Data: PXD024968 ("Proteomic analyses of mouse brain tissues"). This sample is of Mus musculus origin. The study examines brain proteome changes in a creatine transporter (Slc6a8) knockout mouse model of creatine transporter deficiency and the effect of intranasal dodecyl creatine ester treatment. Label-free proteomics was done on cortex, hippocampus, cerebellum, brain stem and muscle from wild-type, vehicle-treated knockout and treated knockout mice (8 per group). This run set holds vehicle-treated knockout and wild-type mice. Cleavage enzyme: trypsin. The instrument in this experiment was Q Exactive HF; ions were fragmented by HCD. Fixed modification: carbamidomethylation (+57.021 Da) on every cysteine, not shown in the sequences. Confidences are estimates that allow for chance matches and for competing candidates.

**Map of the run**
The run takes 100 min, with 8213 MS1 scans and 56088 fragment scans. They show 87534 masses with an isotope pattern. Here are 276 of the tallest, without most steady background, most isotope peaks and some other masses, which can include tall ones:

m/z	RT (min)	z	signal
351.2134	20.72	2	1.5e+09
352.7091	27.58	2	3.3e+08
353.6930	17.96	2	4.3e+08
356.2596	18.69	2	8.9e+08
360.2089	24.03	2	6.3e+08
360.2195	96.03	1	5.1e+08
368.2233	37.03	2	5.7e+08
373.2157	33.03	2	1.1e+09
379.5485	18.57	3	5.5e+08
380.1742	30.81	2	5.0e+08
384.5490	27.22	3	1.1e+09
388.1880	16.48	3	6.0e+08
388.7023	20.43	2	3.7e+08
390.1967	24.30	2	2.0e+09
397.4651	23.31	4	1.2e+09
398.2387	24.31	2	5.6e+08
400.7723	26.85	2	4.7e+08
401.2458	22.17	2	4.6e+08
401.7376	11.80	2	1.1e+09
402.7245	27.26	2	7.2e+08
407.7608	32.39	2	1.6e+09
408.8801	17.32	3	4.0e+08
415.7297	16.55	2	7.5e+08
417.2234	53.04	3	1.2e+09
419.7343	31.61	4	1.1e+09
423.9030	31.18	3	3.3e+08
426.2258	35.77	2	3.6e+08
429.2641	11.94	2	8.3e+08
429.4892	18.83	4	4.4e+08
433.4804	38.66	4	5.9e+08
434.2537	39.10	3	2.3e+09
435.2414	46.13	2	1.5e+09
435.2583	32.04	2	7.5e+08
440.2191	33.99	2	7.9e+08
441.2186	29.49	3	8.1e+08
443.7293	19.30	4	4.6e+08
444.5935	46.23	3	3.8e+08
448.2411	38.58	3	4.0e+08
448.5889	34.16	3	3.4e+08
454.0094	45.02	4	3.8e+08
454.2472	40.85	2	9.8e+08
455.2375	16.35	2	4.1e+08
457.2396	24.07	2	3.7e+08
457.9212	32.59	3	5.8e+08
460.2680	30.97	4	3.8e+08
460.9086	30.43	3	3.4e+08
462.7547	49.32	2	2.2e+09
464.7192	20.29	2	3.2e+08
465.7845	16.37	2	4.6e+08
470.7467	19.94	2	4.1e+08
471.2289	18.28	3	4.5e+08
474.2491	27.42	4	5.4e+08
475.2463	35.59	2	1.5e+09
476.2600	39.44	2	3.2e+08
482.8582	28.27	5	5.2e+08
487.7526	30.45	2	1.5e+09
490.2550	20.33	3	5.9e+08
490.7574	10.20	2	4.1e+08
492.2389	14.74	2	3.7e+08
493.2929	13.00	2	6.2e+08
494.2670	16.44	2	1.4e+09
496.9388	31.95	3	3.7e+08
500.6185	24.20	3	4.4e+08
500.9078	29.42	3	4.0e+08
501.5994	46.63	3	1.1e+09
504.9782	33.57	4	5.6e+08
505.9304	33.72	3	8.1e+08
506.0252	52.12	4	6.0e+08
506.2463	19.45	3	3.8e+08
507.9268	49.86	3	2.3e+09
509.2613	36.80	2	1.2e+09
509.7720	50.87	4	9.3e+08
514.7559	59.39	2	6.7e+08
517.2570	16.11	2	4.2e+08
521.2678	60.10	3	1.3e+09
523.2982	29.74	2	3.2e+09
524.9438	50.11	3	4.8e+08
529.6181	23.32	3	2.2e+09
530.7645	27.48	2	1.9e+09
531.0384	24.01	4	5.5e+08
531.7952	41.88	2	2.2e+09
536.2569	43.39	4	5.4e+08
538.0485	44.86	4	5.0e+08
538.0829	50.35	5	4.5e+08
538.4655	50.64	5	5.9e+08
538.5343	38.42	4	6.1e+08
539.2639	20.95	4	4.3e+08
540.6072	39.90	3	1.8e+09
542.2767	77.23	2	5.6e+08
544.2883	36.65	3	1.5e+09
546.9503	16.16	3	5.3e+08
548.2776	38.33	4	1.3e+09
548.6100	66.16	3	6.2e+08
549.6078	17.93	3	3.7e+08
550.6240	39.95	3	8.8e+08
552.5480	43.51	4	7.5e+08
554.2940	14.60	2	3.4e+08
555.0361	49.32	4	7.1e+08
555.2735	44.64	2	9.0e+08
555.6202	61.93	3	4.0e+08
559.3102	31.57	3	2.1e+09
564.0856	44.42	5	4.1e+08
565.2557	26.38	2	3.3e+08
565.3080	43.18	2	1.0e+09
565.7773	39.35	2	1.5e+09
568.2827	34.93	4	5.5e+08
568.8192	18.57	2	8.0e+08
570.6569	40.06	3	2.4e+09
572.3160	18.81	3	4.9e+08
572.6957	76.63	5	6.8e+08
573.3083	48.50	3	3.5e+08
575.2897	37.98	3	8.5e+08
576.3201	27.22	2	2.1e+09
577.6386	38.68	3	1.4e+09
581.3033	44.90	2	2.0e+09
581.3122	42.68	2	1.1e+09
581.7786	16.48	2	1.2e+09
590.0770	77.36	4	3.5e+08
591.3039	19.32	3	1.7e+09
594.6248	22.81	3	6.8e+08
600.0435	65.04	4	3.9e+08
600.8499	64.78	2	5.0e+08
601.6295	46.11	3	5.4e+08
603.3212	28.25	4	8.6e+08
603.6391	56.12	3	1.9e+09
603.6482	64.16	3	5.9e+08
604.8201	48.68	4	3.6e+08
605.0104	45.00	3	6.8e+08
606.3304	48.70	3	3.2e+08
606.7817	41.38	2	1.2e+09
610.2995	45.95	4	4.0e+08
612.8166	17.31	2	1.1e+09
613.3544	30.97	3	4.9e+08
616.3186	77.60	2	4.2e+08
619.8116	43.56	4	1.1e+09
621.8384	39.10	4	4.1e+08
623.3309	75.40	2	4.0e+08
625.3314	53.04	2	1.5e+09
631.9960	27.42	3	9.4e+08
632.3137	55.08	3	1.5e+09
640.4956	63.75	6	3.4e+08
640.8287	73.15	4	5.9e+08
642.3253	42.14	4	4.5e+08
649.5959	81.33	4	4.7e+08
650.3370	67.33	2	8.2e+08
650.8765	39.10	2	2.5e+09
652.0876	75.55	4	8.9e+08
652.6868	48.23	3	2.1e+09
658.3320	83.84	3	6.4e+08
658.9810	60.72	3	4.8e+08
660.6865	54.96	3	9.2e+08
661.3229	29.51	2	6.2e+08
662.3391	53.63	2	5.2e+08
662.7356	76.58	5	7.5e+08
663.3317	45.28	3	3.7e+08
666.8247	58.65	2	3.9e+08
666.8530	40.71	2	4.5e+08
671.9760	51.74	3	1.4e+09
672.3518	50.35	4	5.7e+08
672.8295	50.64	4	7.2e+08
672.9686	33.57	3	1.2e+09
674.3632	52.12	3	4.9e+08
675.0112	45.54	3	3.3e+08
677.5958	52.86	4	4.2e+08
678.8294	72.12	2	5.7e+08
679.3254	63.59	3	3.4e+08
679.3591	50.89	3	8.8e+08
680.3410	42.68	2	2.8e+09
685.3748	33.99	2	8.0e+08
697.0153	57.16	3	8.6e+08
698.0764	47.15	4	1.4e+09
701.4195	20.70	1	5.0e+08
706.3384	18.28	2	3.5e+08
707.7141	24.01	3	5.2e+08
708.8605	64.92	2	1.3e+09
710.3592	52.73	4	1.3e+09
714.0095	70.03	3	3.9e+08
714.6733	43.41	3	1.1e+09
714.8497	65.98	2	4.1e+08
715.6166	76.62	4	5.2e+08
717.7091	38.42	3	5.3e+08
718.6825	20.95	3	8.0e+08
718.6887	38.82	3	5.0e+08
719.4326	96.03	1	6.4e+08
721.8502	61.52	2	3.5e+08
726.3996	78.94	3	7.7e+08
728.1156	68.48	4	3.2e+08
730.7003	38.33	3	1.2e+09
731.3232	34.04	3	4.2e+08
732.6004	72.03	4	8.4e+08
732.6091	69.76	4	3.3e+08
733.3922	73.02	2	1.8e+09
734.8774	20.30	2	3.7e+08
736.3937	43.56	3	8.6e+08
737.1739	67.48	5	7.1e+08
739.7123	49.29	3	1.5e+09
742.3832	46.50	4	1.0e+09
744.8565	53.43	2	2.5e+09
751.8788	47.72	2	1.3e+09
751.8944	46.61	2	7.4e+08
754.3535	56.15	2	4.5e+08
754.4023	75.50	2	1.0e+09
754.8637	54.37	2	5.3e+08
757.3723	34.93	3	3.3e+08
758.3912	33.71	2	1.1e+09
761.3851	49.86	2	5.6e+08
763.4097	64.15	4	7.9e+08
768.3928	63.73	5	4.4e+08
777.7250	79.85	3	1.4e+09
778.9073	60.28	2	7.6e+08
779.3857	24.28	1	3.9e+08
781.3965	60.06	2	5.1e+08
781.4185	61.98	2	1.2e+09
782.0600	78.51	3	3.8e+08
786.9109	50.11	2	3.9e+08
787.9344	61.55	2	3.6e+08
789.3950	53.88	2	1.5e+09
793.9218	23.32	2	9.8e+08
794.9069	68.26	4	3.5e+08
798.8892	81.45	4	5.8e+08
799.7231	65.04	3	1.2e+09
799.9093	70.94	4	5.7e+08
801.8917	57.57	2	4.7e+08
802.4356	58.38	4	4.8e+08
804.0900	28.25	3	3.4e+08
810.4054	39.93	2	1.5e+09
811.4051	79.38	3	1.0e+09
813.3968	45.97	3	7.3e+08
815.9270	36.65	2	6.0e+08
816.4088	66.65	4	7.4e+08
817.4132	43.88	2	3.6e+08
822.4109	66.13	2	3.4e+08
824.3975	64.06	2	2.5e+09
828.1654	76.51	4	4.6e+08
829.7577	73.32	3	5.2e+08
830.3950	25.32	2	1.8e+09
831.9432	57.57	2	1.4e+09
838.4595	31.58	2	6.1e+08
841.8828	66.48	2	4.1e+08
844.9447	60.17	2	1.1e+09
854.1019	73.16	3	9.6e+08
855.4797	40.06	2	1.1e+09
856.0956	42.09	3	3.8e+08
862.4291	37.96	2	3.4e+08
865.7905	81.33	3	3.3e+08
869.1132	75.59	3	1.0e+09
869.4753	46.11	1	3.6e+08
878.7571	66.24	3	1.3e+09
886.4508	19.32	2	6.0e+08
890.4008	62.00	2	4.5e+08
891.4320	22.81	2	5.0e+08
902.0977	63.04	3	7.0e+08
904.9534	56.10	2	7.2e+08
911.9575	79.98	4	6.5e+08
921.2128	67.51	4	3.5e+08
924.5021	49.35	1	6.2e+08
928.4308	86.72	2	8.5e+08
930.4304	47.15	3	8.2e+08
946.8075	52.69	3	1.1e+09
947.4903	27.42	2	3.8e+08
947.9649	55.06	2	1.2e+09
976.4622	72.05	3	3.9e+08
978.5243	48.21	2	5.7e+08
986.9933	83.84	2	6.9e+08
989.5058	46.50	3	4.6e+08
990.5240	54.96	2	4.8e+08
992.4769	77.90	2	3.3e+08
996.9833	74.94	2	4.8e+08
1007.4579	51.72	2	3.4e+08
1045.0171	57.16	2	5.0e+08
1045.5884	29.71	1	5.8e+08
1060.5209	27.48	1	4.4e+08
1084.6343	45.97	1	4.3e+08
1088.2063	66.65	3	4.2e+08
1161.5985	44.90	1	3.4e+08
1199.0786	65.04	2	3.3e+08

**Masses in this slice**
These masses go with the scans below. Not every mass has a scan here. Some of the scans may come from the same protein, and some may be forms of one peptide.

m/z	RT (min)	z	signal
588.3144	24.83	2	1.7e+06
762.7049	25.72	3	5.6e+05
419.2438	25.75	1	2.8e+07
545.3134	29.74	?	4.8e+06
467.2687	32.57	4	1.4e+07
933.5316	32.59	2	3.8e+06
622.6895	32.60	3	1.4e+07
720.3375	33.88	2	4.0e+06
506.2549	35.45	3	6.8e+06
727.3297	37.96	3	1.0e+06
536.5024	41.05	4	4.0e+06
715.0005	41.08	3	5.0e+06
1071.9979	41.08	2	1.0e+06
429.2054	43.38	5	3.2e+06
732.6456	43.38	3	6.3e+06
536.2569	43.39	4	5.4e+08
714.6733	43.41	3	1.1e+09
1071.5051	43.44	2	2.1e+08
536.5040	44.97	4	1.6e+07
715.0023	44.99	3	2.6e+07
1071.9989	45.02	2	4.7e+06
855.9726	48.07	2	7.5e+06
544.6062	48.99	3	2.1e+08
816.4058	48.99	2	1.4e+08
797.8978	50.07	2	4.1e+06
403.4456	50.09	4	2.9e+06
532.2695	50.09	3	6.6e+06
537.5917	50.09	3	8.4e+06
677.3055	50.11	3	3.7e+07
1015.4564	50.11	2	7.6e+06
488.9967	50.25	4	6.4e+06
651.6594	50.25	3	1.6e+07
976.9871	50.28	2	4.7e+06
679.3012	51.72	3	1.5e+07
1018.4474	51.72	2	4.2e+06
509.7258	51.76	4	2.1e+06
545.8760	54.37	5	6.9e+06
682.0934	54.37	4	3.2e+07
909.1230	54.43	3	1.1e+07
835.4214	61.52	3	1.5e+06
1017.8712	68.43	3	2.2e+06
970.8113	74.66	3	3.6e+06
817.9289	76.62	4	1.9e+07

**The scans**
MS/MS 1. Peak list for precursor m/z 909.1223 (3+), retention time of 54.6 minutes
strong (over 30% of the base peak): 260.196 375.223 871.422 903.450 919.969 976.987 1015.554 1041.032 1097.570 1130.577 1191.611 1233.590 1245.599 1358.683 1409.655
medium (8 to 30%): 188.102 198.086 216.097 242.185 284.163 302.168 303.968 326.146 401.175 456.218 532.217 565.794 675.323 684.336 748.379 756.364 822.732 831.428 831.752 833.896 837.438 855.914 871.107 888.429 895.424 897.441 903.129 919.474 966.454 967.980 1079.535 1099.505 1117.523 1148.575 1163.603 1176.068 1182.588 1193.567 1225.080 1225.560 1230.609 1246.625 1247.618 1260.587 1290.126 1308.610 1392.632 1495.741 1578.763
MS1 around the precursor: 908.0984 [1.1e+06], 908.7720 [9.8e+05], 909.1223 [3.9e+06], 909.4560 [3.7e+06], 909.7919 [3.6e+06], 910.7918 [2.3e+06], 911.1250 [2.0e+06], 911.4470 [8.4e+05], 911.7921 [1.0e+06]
Sequence: NTQGMLKDTQLHLDDALRGQDDLK, probability 99%
From: Myosin-4 (Myh4, Q5SX39)
Fragment matches: 260.20 [y2] | 375.22 [y3] | 675.32 [y6] | 831.43 [y7] | 1015.55 [y9] | 1130.58 [y10] | 565.79 [y10^2] | 1245.60 [y11] | 1358.68 [y12] | 1495.74 [y13] | 748.38 [y13^2] | 919.47 [y16^2] | 976.99 [y17^2] | 1041.03 [y18^2] | 1097.57 [y19^2] | 1191.61 [y21^2] | 871.11 [y23^3] | 216.10 [b2] | 401.18 [b4] | 532.22 [b5] | 888.43 [b8] | 1117.52 [b10] | 1230.61 [b11] | 684.34 [b12^2] | 855.91 [b15^2] | 1176.07 [b21^2] | 1233.59 [b22^2] | 1290.13 [b23^2] | 242.19 [y2-H2O] | 967.98 [y17-H2O^2] | 1182.59 [y21-H2O^2] | 1246.63 [y22-H2O^2] | 198.09 [b2-H2O] | 326.15 [b3-H2O] | 756.36 [b7-NH3] | 1099.51 [b10-H2O] | 1578.76 [b14-NH3] | 1225.08 [b22-NH3^2] | 188.10 [a2] | 903.13 [precursor-H2O^3] | 903.45 [precursor-NH3^3] | 919.97 [y16^2 iso1]

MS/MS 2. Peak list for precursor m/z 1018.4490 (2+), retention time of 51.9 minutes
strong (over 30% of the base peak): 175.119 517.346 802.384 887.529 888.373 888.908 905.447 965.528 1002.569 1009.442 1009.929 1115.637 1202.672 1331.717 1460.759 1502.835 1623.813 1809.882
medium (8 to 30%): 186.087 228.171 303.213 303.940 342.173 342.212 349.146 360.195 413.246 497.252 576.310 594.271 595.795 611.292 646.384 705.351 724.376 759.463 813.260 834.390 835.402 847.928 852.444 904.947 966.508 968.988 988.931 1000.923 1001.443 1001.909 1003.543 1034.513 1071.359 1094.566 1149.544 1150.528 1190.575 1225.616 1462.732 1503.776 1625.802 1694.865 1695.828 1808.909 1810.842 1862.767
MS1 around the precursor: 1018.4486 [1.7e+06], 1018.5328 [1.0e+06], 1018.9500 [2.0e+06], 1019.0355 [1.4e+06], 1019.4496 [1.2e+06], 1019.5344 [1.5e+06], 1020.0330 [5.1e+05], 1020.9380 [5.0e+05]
Sequence: MEGDLNEMEIQLNHANR plus a sodium ion in place of a proton (+21.982 Da), site not determined, probability 90%
From: Myosin-4 (Myh4, Q5SX39) (or a close relative)
Fragment matches: 175.12 [y1] | 360.20 [y3] | 497.25 [y4] | 611.29 [y5] | 724.38 [y6] | 852.44 [y7] | 965.53 [y8] | 1094.57 [y9] | 1225.62 [y10] | 1071.36 [b9] | 594.27 [y5-NH3] | 835.40 [y7-NH3] | 1009.44 [precursor-H2O^2] | 1009.93 [precursor-NH3^2]

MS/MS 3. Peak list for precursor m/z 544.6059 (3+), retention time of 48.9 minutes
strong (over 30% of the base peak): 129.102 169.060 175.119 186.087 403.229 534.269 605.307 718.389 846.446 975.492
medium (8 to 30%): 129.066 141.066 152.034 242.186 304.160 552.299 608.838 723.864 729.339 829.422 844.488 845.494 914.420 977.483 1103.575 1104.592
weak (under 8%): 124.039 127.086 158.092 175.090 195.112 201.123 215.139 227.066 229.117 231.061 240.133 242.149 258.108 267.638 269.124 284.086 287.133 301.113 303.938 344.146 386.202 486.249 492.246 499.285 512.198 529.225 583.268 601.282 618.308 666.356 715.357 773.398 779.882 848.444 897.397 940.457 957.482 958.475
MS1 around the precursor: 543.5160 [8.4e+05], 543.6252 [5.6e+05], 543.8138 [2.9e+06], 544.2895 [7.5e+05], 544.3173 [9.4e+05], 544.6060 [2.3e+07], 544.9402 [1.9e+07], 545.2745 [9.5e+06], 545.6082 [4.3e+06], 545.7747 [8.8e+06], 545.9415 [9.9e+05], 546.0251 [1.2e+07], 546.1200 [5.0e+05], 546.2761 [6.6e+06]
Sequence: GQDDLKEQLAMVER, probability 99%
From: Myosin-4 (Myh4, Q5SX39)
Fragment matches: 175.12 [y1] | 304.16 [y2] | 403.23 [y3] | 534.27 [y4] | 267.64 [y4^2] | 605.31 [y5] | 718.39 [y6] | 846.45 [y7] | 975.49 [y8] | 552.30 [y9^2] | 608.84 [y10^2] | 666.36 [y11^2] | 723.86 [y12^2] | 186.09 [b2] | 301.11 [b3] | 529.23 [b5] | 914.42 [b8] | 287.13 [y2-NH3] | 386.20 [y3-NH3] | 829.42 [y7-NH3] | 957.48 [y8-H2O] | 715.36 [y12-NH3^2] | 169.06 [b2-NH3] | 284.09 [b3-NH3] | 512.20 [b5-NH3] | 897.40 [b8-NH3] | 158.09 [a2] | 201.12 [int. DL-CO] | 229.12 [int. DL] | 231.06 [int. DD] | 242.15 [int. QL] | 242.19 [int. LK] | 258.11 [int. EQ] | 344.15 [int. DDL] | 499.29 [int. LKEQ]

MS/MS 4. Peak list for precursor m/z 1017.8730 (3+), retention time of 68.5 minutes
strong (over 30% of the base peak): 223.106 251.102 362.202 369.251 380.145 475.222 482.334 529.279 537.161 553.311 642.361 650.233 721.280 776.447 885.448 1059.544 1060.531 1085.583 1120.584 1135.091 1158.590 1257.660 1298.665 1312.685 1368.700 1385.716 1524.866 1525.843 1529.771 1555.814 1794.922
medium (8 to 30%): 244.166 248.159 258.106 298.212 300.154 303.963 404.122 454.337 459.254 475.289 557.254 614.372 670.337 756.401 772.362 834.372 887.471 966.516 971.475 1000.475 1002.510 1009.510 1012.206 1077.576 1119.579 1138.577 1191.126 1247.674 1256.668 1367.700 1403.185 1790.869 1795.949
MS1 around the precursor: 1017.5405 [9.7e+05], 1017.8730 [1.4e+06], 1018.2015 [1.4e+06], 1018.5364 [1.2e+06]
Sequence: VAEQELLDASERVQLLHTQN(+0.98)TSLINTK, probability 80% / VAEQELLDASERVQLLHTQ(+0.98)NTSLINTK, probability 10%
The site of the modification is ambiguous.
From: Myosin-4 (Myh4, Q5SX39)
Fragment matches for the leading candidate: 248.16 [y2] | 362.20 [y3] | 475.29 [y4] | 776.45 [y7] | 1120.58 [y10] | 1077.58 [y19^2] | 1135.09 [y20^2] | 1312.69 [y23^2] | 300.15 [b3] | 557.25 [b5] | 670.34 [b6] | 966.52 [b17^2] | 1138.58 [b20^2] | 1002.51 [y9-NH3] | 1367.70 [y24-H2O^2] | 1012.21 [precursor-NH3^3]

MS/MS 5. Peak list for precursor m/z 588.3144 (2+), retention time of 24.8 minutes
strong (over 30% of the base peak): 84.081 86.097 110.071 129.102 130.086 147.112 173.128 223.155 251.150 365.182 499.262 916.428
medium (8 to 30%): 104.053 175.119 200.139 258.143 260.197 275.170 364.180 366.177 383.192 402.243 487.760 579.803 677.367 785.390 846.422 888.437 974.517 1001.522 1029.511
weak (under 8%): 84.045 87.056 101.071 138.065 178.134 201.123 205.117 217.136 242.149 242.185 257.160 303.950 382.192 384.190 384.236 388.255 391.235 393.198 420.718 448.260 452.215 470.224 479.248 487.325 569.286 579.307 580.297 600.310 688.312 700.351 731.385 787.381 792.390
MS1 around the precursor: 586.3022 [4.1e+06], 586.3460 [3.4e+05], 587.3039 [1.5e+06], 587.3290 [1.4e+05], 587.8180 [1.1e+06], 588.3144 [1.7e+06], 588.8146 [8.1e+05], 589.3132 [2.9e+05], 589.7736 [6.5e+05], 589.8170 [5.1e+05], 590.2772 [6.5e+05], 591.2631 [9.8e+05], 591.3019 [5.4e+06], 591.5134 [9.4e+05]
Sequence: NLRN(+0.98)TQGMLK, probability 99%
From: Myosin-4 (Myh4, Q5SX39)
Fragment matches: 147.11 [y1] | 260.20 [y2] | 391.24 [y3] | 448.26 [y4] | 677.37 [y6] | 792.39 [y7] | 384.24 [b3] | 499.26 [b4] | 600.31 [b5] | 785.39 [b7] | 393.20 [b7^2] | 916.43 [b8] | 1029.51 [b9] | 129.10 [y1-H2O] | 130.09 [y1-NH3] | 242.19 [y2-H2O] | 384.19 [b7-H2O^2] | 87.06 [a1] | 200.14 [a2] | 888.44 [a8] | 1001.52 [a9] | 579.31 [precursor-H2O^2] | 579.80 [precursor-NH3^2] | 84.05 [Q-NH3 immonium] | 84.08 [K-NH3 immonium] | 86.10 [L/I immonium] | 101.07 [Q immonium] | 104.05 [M immonium]

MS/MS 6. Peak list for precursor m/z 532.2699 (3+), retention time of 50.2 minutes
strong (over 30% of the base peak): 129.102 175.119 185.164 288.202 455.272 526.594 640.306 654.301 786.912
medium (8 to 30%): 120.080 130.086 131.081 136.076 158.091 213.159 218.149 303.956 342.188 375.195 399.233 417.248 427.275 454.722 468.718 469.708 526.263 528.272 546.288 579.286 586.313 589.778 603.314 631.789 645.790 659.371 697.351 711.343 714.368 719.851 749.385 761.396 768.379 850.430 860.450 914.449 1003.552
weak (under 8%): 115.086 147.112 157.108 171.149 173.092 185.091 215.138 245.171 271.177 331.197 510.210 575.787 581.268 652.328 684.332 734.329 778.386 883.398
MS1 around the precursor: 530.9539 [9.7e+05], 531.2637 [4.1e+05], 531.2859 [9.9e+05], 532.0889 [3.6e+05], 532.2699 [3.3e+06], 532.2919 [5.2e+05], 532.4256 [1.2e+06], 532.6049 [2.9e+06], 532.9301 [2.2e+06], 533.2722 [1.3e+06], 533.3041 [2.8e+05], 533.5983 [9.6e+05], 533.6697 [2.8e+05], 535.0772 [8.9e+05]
Sequence: RANLMQAEIEELR with a sodium ion in place of a proton (+21.982 Da); the site is not settled, probability 90%
From: Myosin-4 (Myh4, Q5SX39)
Fragment matches: 175.12 [y1] | 288.20 [y2] | 417.25 [y3] | 546.29 [y4] | 659.37 [y5] | 684.33 [y11^2] | 719.85 [y12^2] | 342.19 [b3] | 455.27 [b4] | 586.31 [b5] | 714.37 [b6] | 468.72 [b8^2] | 589.78 [b10^2] | 654.30 [b11^2] | 157.11 [y1-H2O] | 158.09 [y1-NH3] | 271.18 [y2-NH3] | 399.23 [y3-H2O] | 528.27 [y4-H2O] | 711.34 [y12-NH3^2] | 768.38 [b7-NH3] | 581.27 [b10-NH3^2] | 645.79 [b11-NH3^2] | 427.28 [a4] | 526.26 [precursor-H2O^3] | 526.59 [precursor-NH3^3]

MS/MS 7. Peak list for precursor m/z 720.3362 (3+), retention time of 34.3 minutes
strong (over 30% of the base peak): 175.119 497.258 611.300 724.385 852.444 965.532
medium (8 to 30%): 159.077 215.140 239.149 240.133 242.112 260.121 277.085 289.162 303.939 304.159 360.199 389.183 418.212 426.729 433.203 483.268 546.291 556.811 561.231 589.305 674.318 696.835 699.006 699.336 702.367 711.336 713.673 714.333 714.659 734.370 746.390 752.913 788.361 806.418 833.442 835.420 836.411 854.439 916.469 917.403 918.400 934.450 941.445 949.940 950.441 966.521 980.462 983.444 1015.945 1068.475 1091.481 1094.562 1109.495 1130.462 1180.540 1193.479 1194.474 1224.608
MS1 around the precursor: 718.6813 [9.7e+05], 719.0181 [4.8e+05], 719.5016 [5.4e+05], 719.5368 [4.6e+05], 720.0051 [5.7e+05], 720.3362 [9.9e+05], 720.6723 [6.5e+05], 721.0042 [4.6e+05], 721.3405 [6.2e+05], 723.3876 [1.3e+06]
Sequence: KMEGDLNEM(+15.99)EIQLNHANR via the M+1 peak, probability 90%
From: Myosin-4 (Myh4, Q5SX39) (or a close relative)
Fragment matches: 175.12 [y1] | 289.16 [y2] | 360.20 [y3] | 497.26 [y4] | 611.30 [y5] | 724.39 [y6] | 852.44 [y7] | 426.73 [y7^2] | 965.53 [y8] | 483.27 [y8^2] | 1094.56 [y9] | 949.94 [y16^2] | 389.18 [b3] | 561.23 [b5] | 674.32 [b6] | 788.36 [b7] | 917.40 [b8] | 1193.48 [b10] | 835.42 [y7-NH3] | 418.21 [y7-NH3^2] | 983.44 [b17-H2O^2] | 714.33 [precursor-NH3^3] | 277.09 [int. EM(+15.99)] | 918.40 [b8 iso1] | 950.44 [y16^2 iso1] | 1194.47 [b10 iso1]

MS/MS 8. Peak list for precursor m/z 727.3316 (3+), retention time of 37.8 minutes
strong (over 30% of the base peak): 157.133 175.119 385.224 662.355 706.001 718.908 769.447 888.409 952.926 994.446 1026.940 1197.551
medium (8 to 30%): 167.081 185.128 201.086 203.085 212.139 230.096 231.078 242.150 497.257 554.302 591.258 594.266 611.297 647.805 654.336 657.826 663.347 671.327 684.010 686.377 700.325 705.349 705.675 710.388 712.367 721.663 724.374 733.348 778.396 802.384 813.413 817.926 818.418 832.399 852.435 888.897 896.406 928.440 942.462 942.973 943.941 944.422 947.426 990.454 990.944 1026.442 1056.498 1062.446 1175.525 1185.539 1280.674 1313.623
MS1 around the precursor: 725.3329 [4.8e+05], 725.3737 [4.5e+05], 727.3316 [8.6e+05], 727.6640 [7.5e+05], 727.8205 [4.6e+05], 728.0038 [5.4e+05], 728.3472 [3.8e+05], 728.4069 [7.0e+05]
Compared with scan 2, the neutral mass is about 144.09 Da heavier. Recurring here: that scan's y1, y4, y5, y6 and y7.
Sequence: KM(+15.99)EGDLNEMEIQLNHANR with a sodium ion in place of a proton (+21.982 Da); the site is not settled, probability 85%
From: Myosin-4 (Myh4, Q5SX39) (or a close relative)
Fragment matches: 175.12 [y1] | 497.26 [y4] | 611.30 [y5] | 724.37 [y6] | 852.44 [y7] | 802.38 [y13^2] | 888.41 [y15^2] | 952.93 [y16^2] | 1026.44 [y17^2] | 594.27 [y5-NH3] | 944.42 [y16-NH3^2] | 212.14 [b2-CH4SO] | 994.45 [b17-H2O^2] | 706.00 [precursor-CH4SO^3] | 721.66 [precursor-NH3^3] | 1026.94 [y17^2 iso1]

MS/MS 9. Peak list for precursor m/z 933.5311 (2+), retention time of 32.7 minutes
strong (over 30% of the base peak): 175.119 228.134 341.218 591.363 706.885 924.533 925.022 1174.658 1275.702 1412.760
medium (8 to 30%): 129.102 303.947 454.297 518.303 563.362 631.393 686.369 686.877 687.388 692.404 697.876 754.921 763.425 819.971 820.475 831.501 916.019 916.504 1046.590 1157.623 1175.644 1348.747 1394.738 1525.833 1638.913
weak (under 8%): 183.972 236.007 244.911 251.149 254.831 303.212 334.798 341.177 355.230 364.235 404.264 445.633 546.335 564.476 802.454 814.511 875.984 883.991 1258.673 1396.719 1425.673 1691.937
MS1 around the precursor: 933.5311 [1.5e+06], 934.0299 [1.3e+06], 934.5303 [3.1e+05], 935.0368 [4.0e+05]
Sequence: VQLLHTQNTSLINT(+27.99)KK, probability 60% / VQLLHTQNTSLINTK(+27.99)K, probability 20%
The site of the modification is ambiguous.
From: Myosin-4 (Myh4, Q5SX39) (or a close relative)
Fragment matches for the leading candidate: 518.30 [y4] | 631.39 [y5] | 831.50 [y7] | 1046.59 [y9] | 1174.66 [y10] | 1275.70 [y11] | 1412.76 [y12] | 706.89 [y12^2] | 1525.83 [y13] | 763.43 [y13^2] | 1638.91 [y14] | 819.97 [y14^2] | 883.99 [y15^2] | 228.13 [b2] | 341.22 [b3] | 454.30 [b4] | 591.36 [b5] | 692.40 [b6] | 820.48 [b7] | 1348.75 [b12] | 129.10 [y1-H2O] | 1157.62 [y10-NH3] | 1258.67 [y11-NH3] | 1394.74 [y12-H2O] | 697.88 [y12-H2O^2] | 754.92 [y13-NH3^2] | 802.45 [b7-H2O] | 916.50 [b8-H2O] | 924.53 [precursor-H2O^2] | 925.02 [precursor-NH3^2] | 364.24 [int. LLH]

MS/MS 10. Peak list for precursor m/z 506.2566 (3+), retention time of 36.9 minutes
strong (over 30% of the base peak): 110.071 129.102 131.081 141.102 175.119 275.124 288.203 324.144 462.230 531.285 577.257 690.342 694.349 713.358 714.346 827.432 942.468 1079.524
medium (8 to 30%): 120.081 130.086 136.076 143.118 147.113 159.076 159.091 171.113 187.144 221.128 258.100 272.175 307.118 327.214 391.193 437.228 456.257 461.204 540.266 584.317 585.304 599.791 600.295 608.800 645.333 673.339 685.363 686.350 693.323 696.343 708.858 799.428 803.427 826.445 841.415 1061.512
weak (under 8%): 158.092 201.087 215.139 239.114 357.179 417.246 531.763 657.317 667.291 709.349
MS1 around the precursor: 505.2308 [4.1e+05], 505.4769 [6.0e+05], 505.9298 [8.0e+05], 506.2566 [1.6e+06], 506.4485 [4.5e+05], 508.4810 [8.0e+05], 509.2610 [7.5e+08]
Sequence: RVAEQ(+0.98)ELLDASER, probability 70% / RVAEQELLDASER via the M+1 peak, probability 25%
The 1 Da shift has two readings: isotope or deamidation.
From: Myosin-4 (Myh4, Q5SX39)
Fragment matches for the leading candidate: 175.12 [y1] | 391.19 [y3] | 462.23 [y4] | 577.26 [y5] | 690.34 [y6] | 803.43 [y7] | 1061.51 [y9] | 327.21 [b3] | 456.26 [b4] | 585.30 [b5] | 714.35 [b6] | 827.43 [b7] | 158.09 [y1-NH3] | 120.08 [b2-NH3^2] | 686.35 [a6] | 799.43 [a7]

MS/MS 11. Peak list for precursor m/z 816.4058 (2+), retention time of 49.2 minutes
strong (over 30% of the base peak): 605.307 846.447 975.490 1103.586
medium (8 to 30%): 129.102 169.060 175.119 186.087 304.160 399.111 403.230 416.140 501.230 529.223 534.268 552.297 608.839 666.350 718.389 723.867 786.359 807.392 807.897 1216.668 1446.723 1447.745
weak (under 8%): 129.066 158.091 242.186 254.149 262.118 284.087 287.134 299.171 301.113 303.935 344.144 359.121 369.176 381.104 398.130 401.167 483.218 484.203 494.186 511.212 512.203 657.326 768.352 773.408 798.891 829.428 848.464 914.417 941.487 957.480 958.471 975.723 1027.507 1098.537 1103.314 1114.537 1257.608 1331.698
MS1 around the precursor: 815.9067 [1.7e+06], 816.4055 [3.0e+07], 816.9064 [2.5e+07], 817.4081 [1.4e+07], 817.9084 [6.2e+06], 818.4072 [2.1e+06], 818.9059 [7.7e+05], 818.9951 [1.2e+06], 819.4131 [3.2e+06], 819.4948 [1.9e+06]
Same neutral mass as scan 3, at another charge and at about the same time. The peaks in common include that scan's y5, y6, y7, y8, y9^2, y10^2, y11^2 and y12^2.
Sequence: GQDDLKEQLAMVER, probability 99%
From: Myosin-4 (Myh4, Q5SX39)
Fragment matches: 175.12 [y1] | 304.16 [y2] | 403.23 [y3] | 534.27 [y4] | 605.31 [y5] | 718.39 [y6] | 846.45 [y7] | 975.49 [y8] | 1103.59 [y9] | 552.30 [y9^2] | 1216.67 [y10] | 608.84 [y10^2] | 1331.70 [y11] | 666.35 [y11^2] | 1446.72 [y12] | 723.87 [y12^2] | 186.09 [b2] | 301.11 [b3] | 416.14 [b4] | 529.22 [b5] | 786.36 [b7] | 914.42 [b8] | 1027.51 [b9] | 1098.54 [b10] | 287.13 [y2-NH3] | 829.43 [y7-NH3] | 957.48 [y8-H2O] | 958.47 [y8-NH3] | 169.06 [b2-NH3] | 284.09 [b3-NH3] | 398.13 [b4-H2O] | 399.11 [b4-NH3] | 511.21 [b5-H2O] | 768.35 [b7-H2O] | 158.09 [a2] | 501.23 [a5] | 807.39 [precursor-H2O^2] | 807.90 [precursor-NH3^2] | 242.19 [int. LK] | 344.14 [int. DDL] | 359.12 [int. QDD]

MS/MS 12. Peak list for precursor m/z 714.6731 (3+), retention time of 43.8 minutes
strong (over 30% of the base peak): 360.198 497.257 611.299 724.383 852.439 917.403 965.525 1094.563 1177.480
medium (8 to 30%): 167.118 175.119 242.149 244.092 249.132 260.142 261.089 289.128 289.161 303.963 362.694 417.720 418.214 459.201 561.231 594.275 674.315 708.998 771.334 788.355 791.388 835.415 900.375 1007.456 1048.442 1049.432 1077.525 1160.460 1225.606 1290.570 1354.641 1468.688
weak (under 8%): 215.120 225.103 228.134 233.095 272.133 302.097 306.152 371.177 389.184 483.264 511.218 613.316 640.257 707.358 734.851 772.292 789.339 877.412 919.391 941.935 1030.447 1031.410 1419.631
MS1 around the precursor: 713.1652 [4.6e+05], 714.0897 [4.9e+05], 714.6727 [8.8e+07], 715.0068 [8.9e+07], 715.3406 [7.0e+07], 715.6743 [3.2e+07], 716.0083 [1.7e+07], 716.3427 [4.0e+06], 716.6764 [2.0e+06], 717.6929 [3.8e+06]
Against scan 8, the neutral mass is about 37.98 Da lighter. Recurring here: that scan's y1, y4, y5, y6 and y7. Moved by the same mass, divided by the ion's charge: scan 8's y17^2 to 1007.46.
Sequence: KMEGDLNEMEIQLNHANR, probability 99%
From: Myosin-4 (Myh4, Q5SX39) (or a close relative)
Fragment matches: 175.12 [y1] | 289.16 [y2] | 360.20 [y3] | 497.26 [y4] | 249.13 [y4^2] | 611.30 [y5] | 306.15 [y5^2] | 724.38 [y6] | 362.69 [y6^2] | 852.44 [y7] | 965.53 [y8] | 483.26 [y8^2] | 1094.56 [y9] | 1225.61 [y10] | 1354.64 [y11] | 1468.69 [y12] | 734.85 [y12^2] | 791.39 [y13^2] | 877.41 [y15^2] | 941.94 [y16^2] | 1007.46 [y17^2] | 260.14 [b2] | 389.18 [b3] | 561.23 [b5] | 674.32 [b6] | 788.36 [b7] | 917.40 [b8] | 459.20 [b8^2] | 1048.44 [b9] | 1177.48 [b10] | 1290.57 [b11] | 272.13 [y2-NH3] | 594.28 [y5-NH3] | 707.36 [y6-NH3] | 835.42 [y7-NH3] | 418.21 [y7-NH3^2] | 371.18 [b3-H2O] | 771.33 [b7-NH3] | 900.38 [b8-NH3] | 1031.41 [b9-NH3] | 1160.46 [b10-NH3] | 709.00 [precursor-NH3^3] | 228.13 [int. LN] | 233.10 [int. ME-CO] | 242.15 [int. IQ] | 244.09 [int. NE] | 261.09 [int. ME] | 302.10 [int. EGD]

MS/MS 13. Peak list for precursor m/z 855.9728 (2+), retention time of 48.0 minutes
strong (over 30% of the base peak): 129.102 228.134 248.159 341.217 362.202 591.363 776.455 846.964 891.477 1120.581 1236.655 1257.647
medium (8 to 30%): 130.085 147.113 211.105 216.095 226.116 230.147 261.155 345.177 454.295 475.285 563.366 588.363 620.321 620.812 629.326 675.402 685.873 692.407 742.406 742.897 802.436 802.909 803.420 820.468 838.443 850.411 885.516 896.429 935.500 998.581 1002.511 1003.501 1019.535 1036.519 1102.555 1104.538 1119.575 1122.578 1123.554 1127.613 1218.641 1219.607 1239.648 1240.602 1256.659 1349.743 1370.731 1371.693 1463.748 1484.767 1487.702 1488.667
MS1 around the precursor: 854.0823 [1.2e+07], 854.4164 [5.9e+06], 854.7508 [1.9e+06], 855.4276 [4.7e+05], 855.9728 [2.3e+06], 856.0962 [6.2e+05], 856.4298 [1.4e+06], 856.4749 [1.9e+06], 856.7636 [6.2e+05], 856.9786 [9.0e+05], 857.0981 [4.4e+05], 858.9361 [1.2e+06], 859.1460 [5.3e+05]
Sequence: VQLLHTQN(+0.98)TSLINTK, probability 99%
From: Myosin-4 (Myh4, Q5SX39) (or a close relative)
Fragment matches: 147.11 [y1] | 248.16 [y2] | 362.20 [y3] | 475.29 [y4] | 588.36 [y5] | 675.40 [y6] | 776.46 [y7] | 891.48 [y8] | 1019.54 [y9] | 1120.58 [y10] | 1257.65 [y11] | 629.33 [y11^2] | 1370.73 [y12] | 685.87 [y12^2] | 742.41 [y13^2] | 228.13 [b2] | 341.22 [b3] | 454.30 [b4] | 591.36 [b5] | 692.41 [b6] | 820.47 [b7] | 935.50 [b8] | 1123.55 [b10] | 1236.66 [b11] | 1349.74 [b12] | 129.10 [y1-H2O] | 130.09 [y1-NH3] | 230.15 [y2-H2O] | 345.18 [y3-NH3] | 1002.51 [y9-NH3] | 1102.56 [y10-H2O] | 1239.65 [y11-H2O] | 1240.60 [y11-NH3] | 620.32 [y11-H2O^2] | 620.81 [y11-NH3^2] | 211.11 [b2-NH3] | 1218.64 [b11-H2O] | 563.37 [a5] | 846.96 [precursor-H2O^2] | 216.10 [int. NT]

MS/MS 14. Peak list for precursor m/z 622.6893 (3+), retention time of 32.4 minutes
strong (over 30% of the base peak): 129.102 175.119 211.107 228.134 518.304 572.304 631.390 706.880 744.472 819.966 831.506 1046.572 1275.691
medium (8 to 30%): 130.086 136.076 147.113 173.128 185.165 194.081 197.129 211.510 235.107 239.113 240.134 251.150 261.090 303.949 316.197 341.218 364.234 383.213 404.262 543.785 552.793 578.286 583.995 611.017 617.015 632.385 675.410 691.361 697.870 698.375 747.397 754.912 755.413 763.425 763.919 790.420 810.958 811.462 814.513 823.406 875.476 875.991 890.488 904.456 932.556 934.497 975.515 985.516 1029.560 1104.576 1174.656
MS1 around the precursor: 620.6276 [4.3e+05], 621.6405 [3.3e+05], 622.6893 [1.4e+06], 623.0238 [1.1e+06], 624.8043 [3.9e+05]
Against scan 13, the neutral mass is about 155.12 Da heavier. Recurring here: scan 13's b2, b3 and y1. Moved by the same mass, divided by the ion's charge: that scan's y8 to 1046.57 (y9 here), y9 to 1174.66 (y10 here), y10 to 1275.69 (y11 here), y11^2 to 706.88 (y12^2 here), y12^2 to 763.43 (y13^2 here).
Sequence: VQLLHTQNTSLINT(+27.99)KK, probability 85%
From: Myosin-4 (Myh4, Q5SX39) (or a close relative)
Fragment matches: 147.11 [y1] | 316.20 [y5^2] | 744.47 [y6] | 831.51 [y7] | 932.56 [y8] | 1046.57 [y9] | 1174.66 [y10] | 1275.69 [y11] | 706.88 [y12^2] | 763.43 [y13^2] | 819.97 [y14^2] | 228.13 [b2] | 341.22 [b3] | 934.50 [b8] | 129.10 [y1-H2O] | 130.09 [y1-NH3] | 1029.56 [y9-NH3] | 697.87 [y12-H2O^2] | 698.38 [y12-NH3^2] | 754.91 [y13-NH3^2] | 810.96 [y14-H2O^2] | 811.46 [y14-NH3^2] | 875.48 [y15-NH3^2] | 211.11 [b2-NH3] | 1104.58 [b10-H2O] | 552.79 [b10-H2O^2] | 617.02 [precursor-NH3^3] | 239.11 [int. HT] | 251.15 [int. LH] | 364.23 [int. LLH] | 755.41 [y13-NH3^2 iso1]

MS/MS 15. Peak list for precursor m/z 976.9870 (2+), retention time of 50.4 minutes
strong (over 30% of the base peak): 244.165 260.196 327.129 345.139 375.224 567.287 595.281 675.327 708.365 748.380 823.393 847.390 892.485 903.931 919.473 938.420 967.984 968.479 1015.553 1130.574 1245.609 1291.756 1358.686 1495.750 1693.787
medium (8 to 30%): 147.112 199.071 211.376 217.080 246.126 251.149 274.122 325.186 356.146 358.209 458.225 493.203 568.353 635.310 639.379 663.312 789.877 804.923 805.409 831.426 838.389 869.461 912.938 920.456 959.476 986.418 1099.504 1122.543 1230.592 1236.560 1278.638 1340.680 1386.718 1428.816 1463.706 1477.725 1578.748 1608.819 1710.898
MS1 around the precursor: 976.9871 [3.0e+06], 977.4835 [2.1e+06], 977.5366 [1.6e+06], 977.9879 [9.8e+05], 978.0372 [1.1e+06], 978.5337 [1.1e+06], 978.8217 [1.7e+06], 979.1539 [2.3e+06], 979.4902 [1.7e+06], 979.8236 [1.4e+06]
Compared with scan 1, this peptide measures about 772.39 Da lighter. The peaks in common include scan 1's y7, y9, y10, y11, y12, y13, y13^2 and y16^2. Shifted by that mass, divided by the ion's charge: scan 1's b10 to 345.14 (b3 here), b11 to 458.23 (b4 here), b21^2 to 789.88 (b14^2 here), b22^2 to 847.39 (b15^2 here), b23^2 to 903.93 (b16^2 here).
Sequence: DTQLHLDDALRGQDDLK, probability 99%
From: Myosin-4 (Myh4, Q5SX39)
Fragment matches: 147.11 [y1] | 260.20 [y2] | 375.22 [y3] | 675.33 [y6] | 831.43 [y7] | 1015.55 [y9] | 1130.57 [y10] | 1245.61 [y11] | 1358.69 [y12] | 1495.75 [y13] | 748.38 [y13^2] | 1608.82 [y14] | 804.92 [y14^2] | 919.47 [y16^2] | 217.08 [b2] | 345.14 [b3] | 458.23 [b4] | 595.28 [b5] | 708.37 [b6] | 823.39 [b7] | 938.42 [b8] | 1122.54 [b10] | 1278.64 [b11] | 1463.71 [b13] | 1578.75 [b14] | 789.88 [b14^2] | 1693.79 [b15] | 847.39 [b15^2] | 903.93 [b16^2] | 1340.68 [y12-H2O] | 1477.73 [y13-H2O] | 199.07 [b2-H2O] | 327.13 [b3-H2O] | 838.39 [b15-H2O^2] | 567.29 [a5] | 967.98 [precursor-H2O^2] | 968.48 [precursor-NH3^2] | 251.15 [int. LH]
Probably co-isolated: VAPEEHPVLLTEAPLNPK, charge 2, m/z 977.54; its peaks: 244.17 [y2] | 358.21 [y3] | 639.38 [y6] | 663.31 [b6] | 1291.76 [y12] | 1386.72 [b13] | 1428.82 [y13] | 1710.90 [b16]

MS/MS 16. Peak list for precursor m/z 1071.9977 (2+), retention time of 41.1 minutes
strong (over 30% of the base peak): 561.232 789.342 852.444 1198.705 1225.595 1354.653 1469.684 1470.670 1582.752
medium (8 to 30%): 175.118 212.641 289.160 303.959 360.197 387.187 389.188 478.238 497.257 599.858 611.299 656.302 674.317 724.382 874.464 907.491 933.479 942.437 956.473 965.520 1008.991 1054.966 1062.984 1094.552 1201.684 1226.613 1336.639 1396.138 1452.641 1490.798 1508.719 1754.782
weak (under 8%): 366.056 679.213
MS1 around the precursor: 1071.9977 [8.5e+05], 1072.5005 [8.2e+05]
Compared with scan 12, the neutral mass is about 0.98 Da heavier. The peaks in common include that scan's y4, y5, y6, y7, y8, y9, y10 and y11. Moved by the same mass, divided by the ion's charge: scan 12's b7 to 789.34, y12 to 1469.68, y16^2 to 942.44.
Sequence: KMEGDLN(+0.98)EMEIQLNHANR, probability 99%
From: Myosin-4 (Myh4, Q5SX39) (or a close relative)
Fragment matches: 175.12 [y1] | 289.16 [y2] | 360.20 [y3] | 497.26 [y4] | 611.30 [y5] | 724.38 [y6] | 852.44 [y7] | 965.52 [y8] | 1094.55 [y9] | 1225.60 [y10] | 1354.65 [y11] | 1469.68 [y12] | 1582.75 [y13] | 1754.78 [y15] | 942.44 [y16^2] | 389.19 [b3] | 561.23 [b5] | 674.32 [b6] | 789.34 [b7] | 1336.64 [y11-H2O] | 1452.64 [y12-NH3] | 656.30 [b6-H2O] | 1062.98 [precursor-H2O^2]

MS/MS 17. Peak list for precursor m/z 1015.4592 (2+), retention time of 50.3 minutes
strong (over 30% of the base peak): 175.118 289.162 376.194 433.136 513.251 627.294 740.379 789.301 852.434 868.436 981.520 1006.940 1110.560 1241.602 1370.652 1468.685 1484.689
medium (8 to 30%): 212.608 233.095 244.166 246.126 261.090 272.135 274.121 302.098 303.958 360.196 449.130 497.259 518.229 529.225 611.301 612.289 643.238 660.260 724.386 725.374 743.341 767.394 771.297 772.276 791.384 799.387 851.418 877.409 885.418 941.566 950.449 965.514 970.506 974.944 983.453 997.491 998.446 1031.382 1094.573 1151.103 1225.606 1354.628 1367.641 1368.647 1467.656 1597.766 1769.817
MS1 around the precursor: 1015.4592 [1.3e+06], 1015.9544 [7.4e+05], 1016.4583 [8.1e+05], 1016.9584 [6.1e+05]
Sequence: MEGDLNEMEIQLNHSNR, probability 85%
From: Myosin-1 (Myh1, Q5SX40) (or a close relative)
Fragment matches: 175.12 [y1] | 289.16 [y2] | 376.19 [y3] | 513.25 [y4] | 627.29 [y5] | 740.38 [y6] | 868.44 [y7] | 981.52 [y8] | 1110.56 [y9] | 1241.60 [y10] | 1370.65 [y11] | 1484.69 [y12] | 1597.77 [y13] | 799.39 [y13^2] | 1769.82 [y15] | 885.42 [y15^2] | 261.09 [b2] | 433.14 [b4] | 660.26 [b6] | 789.30 [b7] | 272.14 [y2-NH3] | 851.42 [y7-NH3] | 1467.66 [y12-NH3] | 643.24 [b6-NH3] | 771.30 [b7-H2O] | 772.28 [b7-NH3] | 1031.38 [b9-H2O] | 233.10 [a2] | 1006.94 [precursor-NH3^2] | 302.10 [int. EGD]

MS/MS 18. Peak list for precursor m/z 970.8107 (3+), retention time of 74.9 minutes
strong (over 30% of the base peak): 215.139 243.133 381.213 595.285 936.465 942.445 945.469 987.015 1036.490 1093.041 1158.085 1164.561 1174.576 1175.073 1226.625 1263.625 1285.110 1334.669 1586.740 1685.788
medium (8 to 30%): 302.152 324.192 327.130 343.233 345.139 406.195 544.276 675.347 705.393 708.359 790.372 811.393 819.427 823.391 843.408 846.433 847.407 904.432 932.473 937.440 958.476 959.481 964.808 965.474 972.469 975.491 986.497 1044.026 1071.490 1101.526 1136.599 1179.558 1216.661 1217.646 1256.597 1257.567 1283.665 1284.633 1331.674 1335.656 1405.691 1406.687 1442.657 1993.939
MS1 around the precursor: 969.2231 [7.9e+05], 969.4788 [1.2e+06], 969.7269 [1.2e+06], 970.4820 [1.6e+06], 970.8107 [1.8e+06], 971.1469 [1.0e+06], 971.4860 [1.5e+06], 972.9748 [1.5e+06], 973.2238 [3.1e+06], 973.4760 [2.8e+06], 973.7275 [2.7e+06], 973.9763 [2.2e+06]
Sequence: DTQLHLDDALRGQDDLKEQLAMVER via the M+1 peak, probability 90%
From: Myosin-4 (Myh4, Q5SX39)
Fragment matches: 975.49 [y8] | 1216.66 [y10] | 1331.67 [y11] | 1044.03 [y18^2] | 1101.53 [y19^2] | 1158.09 [y20^2] | 1226.63 [y21^2] | 345.14 [b3] | 595.29 [b5] | 708.36 [b6] | 823.39 [b7] | 1335.66 [b12] | 847.41 [b15^2] | 958.48 [y8-NH3] | 1093.04 [y19-NH3^2] | 327.13 [b3-H2O] | 959.48 [b17-NH3^2] | 964.81 [precursor-NH3^3] | 302.15 [int. AMV]
Probably co-isolated: ELVGYYIEASVVGSGKWEPCNNNPVK, charge 3, m/z 970.48; its peaks: 243.13 [b2] | 343.23 [y3] | 942.45 [y8] | 1071.49 [y9] | 1257.57 [y10] | 1586.74 [y14]

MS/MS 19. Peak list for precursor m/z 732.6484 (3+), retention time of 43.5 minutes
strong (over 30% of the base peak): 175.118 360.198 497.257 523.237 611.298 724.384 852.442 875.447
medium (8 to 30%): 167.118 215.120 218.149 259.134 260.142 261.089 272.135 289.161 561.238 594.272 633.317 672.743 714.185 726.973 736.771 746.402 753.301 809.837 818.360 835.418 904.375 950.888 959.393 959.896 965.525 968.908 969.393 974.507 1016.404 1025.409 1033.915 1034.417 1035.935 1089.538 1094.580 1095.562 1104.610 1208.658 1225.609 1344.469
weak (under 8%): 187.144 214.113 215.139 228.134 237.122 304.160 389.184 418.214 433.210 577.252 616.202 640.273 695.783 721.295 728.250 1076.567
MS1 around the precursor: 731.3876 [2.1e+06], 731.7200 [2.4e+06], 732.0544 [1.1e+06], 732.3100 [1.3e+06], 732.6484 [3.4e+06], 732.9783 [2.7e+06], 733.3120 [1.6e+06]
Against scan 8, the neutral mass is about 15.95 Da heavier. Recurring here: that scan's y1, y4, y5, y6 and y7. Moved by the same mass, divided by the ion's charge: scan 8's y17^2 to 1034.42.
Sequence: KMEGDLNEM(+15.99)EIQLNHANR with a calcium ion in place of two protons (+37.947 Da) (unlocalised), probability 90%
From: Myosin-4 (Myh4, Q5SX39) (or a close relative)
Fragment matches: 175.12 [y1] | 289.16 [y2] | 360.20 [y3] | 497.26 [y4] | 611.30 [y5] | 724.38 [y6] | 852.44 [y7] | 965.53 [y8] | 640.27 [y10^2] | 818.36 [y13^2] | 968.91 [y16^2] | 1034.42 [y17^2] | 260.14 [b2] | 389.18 [b3] | 561.24 [b5] | 272.14 [y2-NH3] | 594.27 [y5-NH3] | 835.42 [y7-NH3] | 418.21 [y7-NH3^2] | 753.30 [y12-NH3^2] | 959.90 [y16-H2O^2] | 726.97 [precursor-NH3^3] | 228.13 [int. LN] | 261.09 [int. ME]

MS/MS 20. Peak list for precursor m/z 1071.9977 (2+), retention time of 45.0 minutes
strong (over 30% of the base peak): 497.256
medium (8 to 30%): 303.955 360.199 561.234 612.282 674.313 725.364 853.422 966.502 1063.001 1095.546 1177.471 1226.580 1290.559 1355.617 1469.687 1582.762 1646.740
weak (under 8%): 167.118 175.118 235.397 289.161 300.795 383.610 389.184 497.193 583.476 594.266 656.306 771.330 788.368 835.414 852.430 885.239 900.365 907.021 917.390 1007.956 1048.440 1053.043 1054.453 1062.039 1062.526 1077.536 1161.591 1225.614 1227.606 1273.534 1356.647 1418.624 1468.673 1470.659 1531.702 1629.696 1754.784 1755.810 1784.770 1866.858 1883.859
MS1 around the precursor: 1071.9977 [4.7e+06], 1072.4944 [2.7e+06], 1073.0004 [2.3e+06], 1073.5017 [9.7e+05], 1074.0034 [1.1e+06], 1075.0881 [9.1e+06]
The same precursor as scan 16, but 4 min later. A modification may sit on another residue here, which would move the fragments between the two sites. The peaks in common include that scan's b6, y1, y2, y3, y4, y12, y13 and y15.
Sequence: KMEGDLNEMEIQLN(+0.98)HANR, probability 99%
From: Myosin-4 (Myh4, Q5SX39) (or a close relative)
Fragment matches: 175.12 [y1] | 289.16 [y2] | 360.20 [y3] | 497.26 [y4] | 612.28 [y5] | 725.36 [y6] | 853.42 [y7] | 966.50 [y8] | 1095.55 [y9] | 1226.58 [y10] | 1355.62 [y11] | 1469.69 [y12] | 1582.76 [y13] | 1754.78 [y15] | 1883.86 [y16] | 1007.96 [y17^2] | 389.18 [b3] | 561.23 [b5] | 674.31 [b6] | 788.37 [b7] | 917.39 [b8] | 1048.44 [b9] | 1177.47 [b10] | 1290.56 [b11] | 1418.62 [b12] | 1531.70 [b13] | 1646.74 [b14] | 1077.54 [y9-H2O] | 1866.86 [y16-NH3] | 656.31 [b6-H2O] | 771.33 [b7-NH3] | 900.37 [b8-NH3] | 1273.53 [b11-NH3] | 1629.70 [b14-NH3] | 1063.00 [precursor-H2O^2]

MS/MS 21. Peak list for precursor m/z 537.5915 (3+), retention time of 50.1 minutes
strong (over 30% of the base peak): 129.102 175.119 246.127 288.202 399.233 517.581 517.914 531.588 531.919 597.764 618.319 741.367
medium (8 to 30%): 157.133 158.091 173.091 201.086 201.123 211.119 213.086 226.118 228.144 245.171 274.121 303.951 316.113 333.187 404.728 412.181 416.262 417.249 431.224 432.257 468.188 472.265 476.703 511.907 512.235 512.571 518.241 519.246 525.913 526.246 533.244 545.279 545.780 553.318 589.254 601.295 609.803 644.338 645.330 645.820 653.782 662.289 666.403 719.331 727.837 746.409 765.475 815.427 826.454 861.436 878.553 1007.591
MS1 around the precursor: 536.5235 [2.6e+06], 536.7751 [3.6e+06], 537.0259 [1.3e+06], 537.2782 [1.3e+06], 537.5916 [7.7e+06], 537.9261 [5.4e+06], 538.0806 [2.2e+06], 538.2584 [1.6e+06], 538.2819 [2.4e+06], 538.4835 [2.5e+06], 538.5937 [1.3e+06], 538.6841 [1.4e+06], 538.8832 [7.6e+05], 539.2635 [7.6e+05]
Compared with scan 6, this peptide measures about 15.96 Da heavier. The peaks in common include scan 6's y1, y2 and y3. Moved by the same mass, divided by the ion's charge: that scan's b8^2 to 476.70, b10^2 to 597.76, b11^2 to 662.29, y12^2 to 727.84.
Sequence: RANLMQAEIEELR with a calcium ion in place of two protons (+37.947 Da) (unlocalised), probability 90%
From: Myosin-4 (Myh4, Q5SX39)
Fragment matches: 175.12 [y1] | 288.20 [y2] | 417.25 [y3] | 727.84 [y12^2] | 228.14 [b2] | 476.70 [b8^2] | 533.24 [b9^2] | 597.76 [b10^2] | 662.29 [b11^2] | 158.09 [y1-NH3] | 399.23 [y3-H2O] | 719.33 [y12-NH3^2] | 211.12 [b2-NH3] | 468.19 [b8-NH3^2] | 589.25 [b10-NH3^2] | 653.78 [b11-NH3^2] | 531.59 [precursor-H2O^3] | 531.92 [precursor-NH3^3]

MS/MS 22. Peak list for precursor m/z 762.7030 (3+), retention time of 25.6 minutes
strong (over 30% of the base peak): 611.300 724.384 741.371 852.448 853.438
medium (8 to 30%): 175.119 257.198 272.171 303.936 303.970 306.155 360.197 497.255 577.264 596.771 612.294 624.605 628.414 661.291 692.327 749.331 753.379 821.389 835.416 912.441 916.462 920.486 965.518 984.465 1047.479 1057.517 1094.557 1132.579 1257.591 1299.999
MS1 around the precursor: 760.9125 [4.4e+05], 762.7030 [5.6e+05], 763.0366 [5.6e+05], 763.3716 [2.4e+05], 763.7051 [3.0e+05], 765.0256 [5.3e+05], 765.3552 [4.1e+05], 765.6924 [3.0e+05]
Compared with scan 19, the neutral mass is about 90.16 Da heavier. The peaks in common include scan 19's y1, y3, y4, y5, y6, y7 and y8.
Sequence: KKMEGDLNEM(+15.99)EIQLNHANR, probability 55% / KKM(+15.99)EGDLNEMEIQLNHANR, probability 40%
The site of the modification is ambiguous.
From: Myosin-4 (Myh4, Q5SX39) (or a close relative)
Fragment matches for the leading candidate: 175.12 [y1] | 360.20 [y3] | 497.26 [y4] | 611.30 [y5] | 306.16 [y5^2] | 724.38 [y6] | 852.45 [y7] | 965.52 [y8] | 1094.56 [y9] | 257.20 [b2] | 916.46 [b8] | 596.77 [b10^2] | 661.29 [b11^2] | 835.42 [y7-NH3] | 612.29 [y10-H2O^2] | 1047.48 [b18-H2O^2] | 741.37 [precursor-CH4SO^3]

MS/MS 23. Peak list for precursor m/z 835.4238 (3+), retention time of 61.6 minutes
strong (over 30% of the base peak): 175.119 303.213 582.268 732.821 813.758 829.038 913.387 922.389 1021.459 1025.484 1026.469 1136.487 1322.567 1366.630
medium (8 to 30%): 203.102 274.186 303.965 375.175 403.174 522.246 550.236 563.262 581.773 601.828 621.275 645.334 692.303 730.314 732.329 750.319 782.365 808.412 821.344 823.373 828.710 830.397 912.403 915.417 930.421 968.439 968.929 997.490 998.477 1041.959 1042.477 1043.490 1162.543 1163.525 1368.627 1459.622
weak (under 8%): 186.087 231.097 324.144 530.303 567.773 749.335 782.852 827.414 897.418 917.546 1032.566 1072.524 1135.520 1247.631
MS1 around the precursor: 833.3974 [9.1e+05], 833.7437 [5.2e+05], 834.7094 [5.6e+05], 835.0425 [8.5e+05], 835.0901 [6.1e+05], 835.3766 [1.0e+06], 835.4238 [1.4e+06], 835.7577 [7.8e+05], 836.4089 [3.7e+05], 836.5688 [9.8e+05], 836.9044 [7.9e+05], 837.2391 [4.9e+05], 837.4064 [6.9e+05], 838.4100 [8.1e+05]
Sequence: none found

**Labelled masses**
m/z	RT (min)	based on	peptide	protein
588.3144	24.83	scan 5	NLRN(+0.98)TQGMLK	Myh4
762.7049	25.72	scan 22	KKMEGDLNEM(+15.99)EIQLNHANR (site uncertain)	Myh4 (or a close relative)
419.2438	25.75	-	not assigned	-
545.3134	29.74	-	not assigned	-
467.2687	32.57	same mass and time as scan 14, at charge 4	VQLLHTQNTSLINT(+27.99)KK	Myh4 (or a close relative)
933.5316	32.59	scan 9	VQLLHTQNTSLINT(+27.99)KK (site uncertain)	Myh4 (or a close relative)
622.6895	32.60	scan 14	VQLLHTQNTSLINT(+27.99)KK	Myh4 (or a close relative)
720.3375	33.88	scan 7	KMEGDLNEM(+15.99)EIQLNHANR via the M+1 peak	Myh4 (or a close relative)
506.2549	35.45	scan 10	RVAEQ(+0.98)ELLDASER (uncertain)	Myh4
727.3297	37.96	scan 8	KM(+15.99)EGDLNEMEIQLNHANR plus a sodium ion in place of a proton (+21.982 Da), site not determined	Myh4 (or a close relative)
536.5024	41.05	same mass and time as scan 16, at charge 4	KMEGDLN(+0.98)EMEIQLNHANR	Myh4 (or a close relative)
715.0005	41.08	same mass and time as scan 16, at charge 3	KMEGDLN(+0.98)EMEIQLNHANR	Myh4 (or a close relative)
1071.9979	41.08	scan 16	KMEGDLN(+0.98)EMEIQLNHANR	Myh4 (or a close relative)
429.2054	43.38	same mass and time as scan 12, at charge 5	KMEGDLNEMEIQLNHANR	Myh4 (or a close relative)
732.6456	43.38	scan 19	KMEGDLNEM(+15.99)EIQLNHANR with a calcium ion in place of two protons (+37.947 Da); the site is not settled	Myh4 (or a close relative)
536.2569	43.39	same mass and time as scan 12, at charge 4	KMEGDLNEMEIQLNHANR	Myh4 (or a close relative)
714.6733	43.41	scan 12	KMEGDLNEMEIQLNHANR	Myh4 (or a close relative)
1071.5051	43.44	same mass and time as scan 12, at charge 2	KMEGDLNEMEIQLNHANR	Myh4 (or a close relative)
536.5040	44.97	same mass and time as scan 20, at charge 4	KMEGDLNEMEIQLN(+0.98)HANR	Myh4 (or a close relative)
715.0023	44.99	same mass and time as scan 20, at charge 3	KMEGDLNEMEIQLN(+0.98)HANR	Myh4 (or a close relative)
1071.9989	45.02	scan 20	KMEGDLNEMEIQLN(+0.98)HANR	Myh4 (or a close relative)
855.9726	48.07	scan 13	VQLLHTQN(+0.98)TSLINTK	Myh4 (or a close relative)
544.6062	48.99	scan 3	GQDDLKEQLAMVER	Myh4
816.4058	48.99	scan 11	GQDDLKEQLAMVER	Myh4
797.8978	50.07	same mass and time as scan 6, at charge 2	RANLMQAEIEELR with a sodium ion in place of a proton (+21.982 Da); the site is not settled	Myh4
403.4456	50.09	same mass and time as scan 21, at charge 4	RANLMQAEIEELR and a calcium ion in place of two protons (+37.947 Da), position not fixed by the fragments	Myh4
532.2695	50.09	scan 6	RANLMQAEIEELR + a sodium ion in place of a proton (+21.982 Da) (site open)	Myh4
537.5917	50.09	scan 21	RANLMQAEIEELR with a calcium ion in place of two protons (+37.947 Da) (unlocalised)	Myh4
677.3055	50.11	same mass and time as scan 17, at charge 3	MEGDLNEMEIQLNHSNR	Myh1 (or a close relative)
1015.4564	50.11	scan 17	MEGDLNEMEIQLNHSNR	Myh1 (or a close relative)
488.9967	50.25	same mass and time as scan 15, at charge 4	DTQLHLDDALRGQDDLK	Myh4
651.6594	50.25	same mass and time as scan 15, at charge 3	DTQLHLDDALRGQDDLK	Myh4
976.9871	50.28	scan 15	DTQLHLDDALRGQDDLK	Myh4
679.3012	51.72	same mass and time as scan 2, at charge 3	MEGDLNEMEIQLNHANR and a sodium ion in place of a proton (+21.982 Da), position not fixed by the fragments	Myh4 (or a close relative)
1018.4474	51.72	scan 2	MEGDLNEMEIQLNHANR with a sodium ion in place of a proton (+21.982 Da) (unlocalised)	Myh4 (or a close relative)
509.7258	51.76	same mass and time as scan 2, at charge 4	MEGDLNEMEIQLNHANR + a sodium ion in place of a proton (+21.982 Da) (site open)	Myh4 (or a close relative)
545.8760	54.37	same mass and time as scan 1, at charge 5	NTQGMLKDTQLHLDDALRGQDDLK	Myh4
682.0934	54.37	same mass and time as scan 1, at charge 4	NTQGMLKDTQLHLDDALRGQDDLK	Myh4
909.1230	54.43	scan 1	NTQGMLKDTQLHLDDALRGQDDLK	Myh4
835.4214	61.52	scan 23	not assigned	-
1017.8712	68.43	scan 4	VAEQELLDASERVQLLHTQN(+0.98)TSLINTK (site uncertain)	Myh4
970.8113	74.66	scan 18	DTQLHLDDALRGQDDLKEQLAMVER via the M+1 peak	Myh4
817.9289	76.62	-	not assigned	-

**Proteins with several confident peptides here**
- Scans 1, 2, 3, 4, 5, 6, 7, 8, 9, 10, 11, 12, 13, 14, 15, 16, 18, 19, 20, 21 and 22: 13 peptides of Myosin-4 (Myh4, Q5SX39). These scans cover residues 1620-1638, 1646-1693 and 1704-1732 of its 1939 residues. 5 of the peptides could also come from a close relative.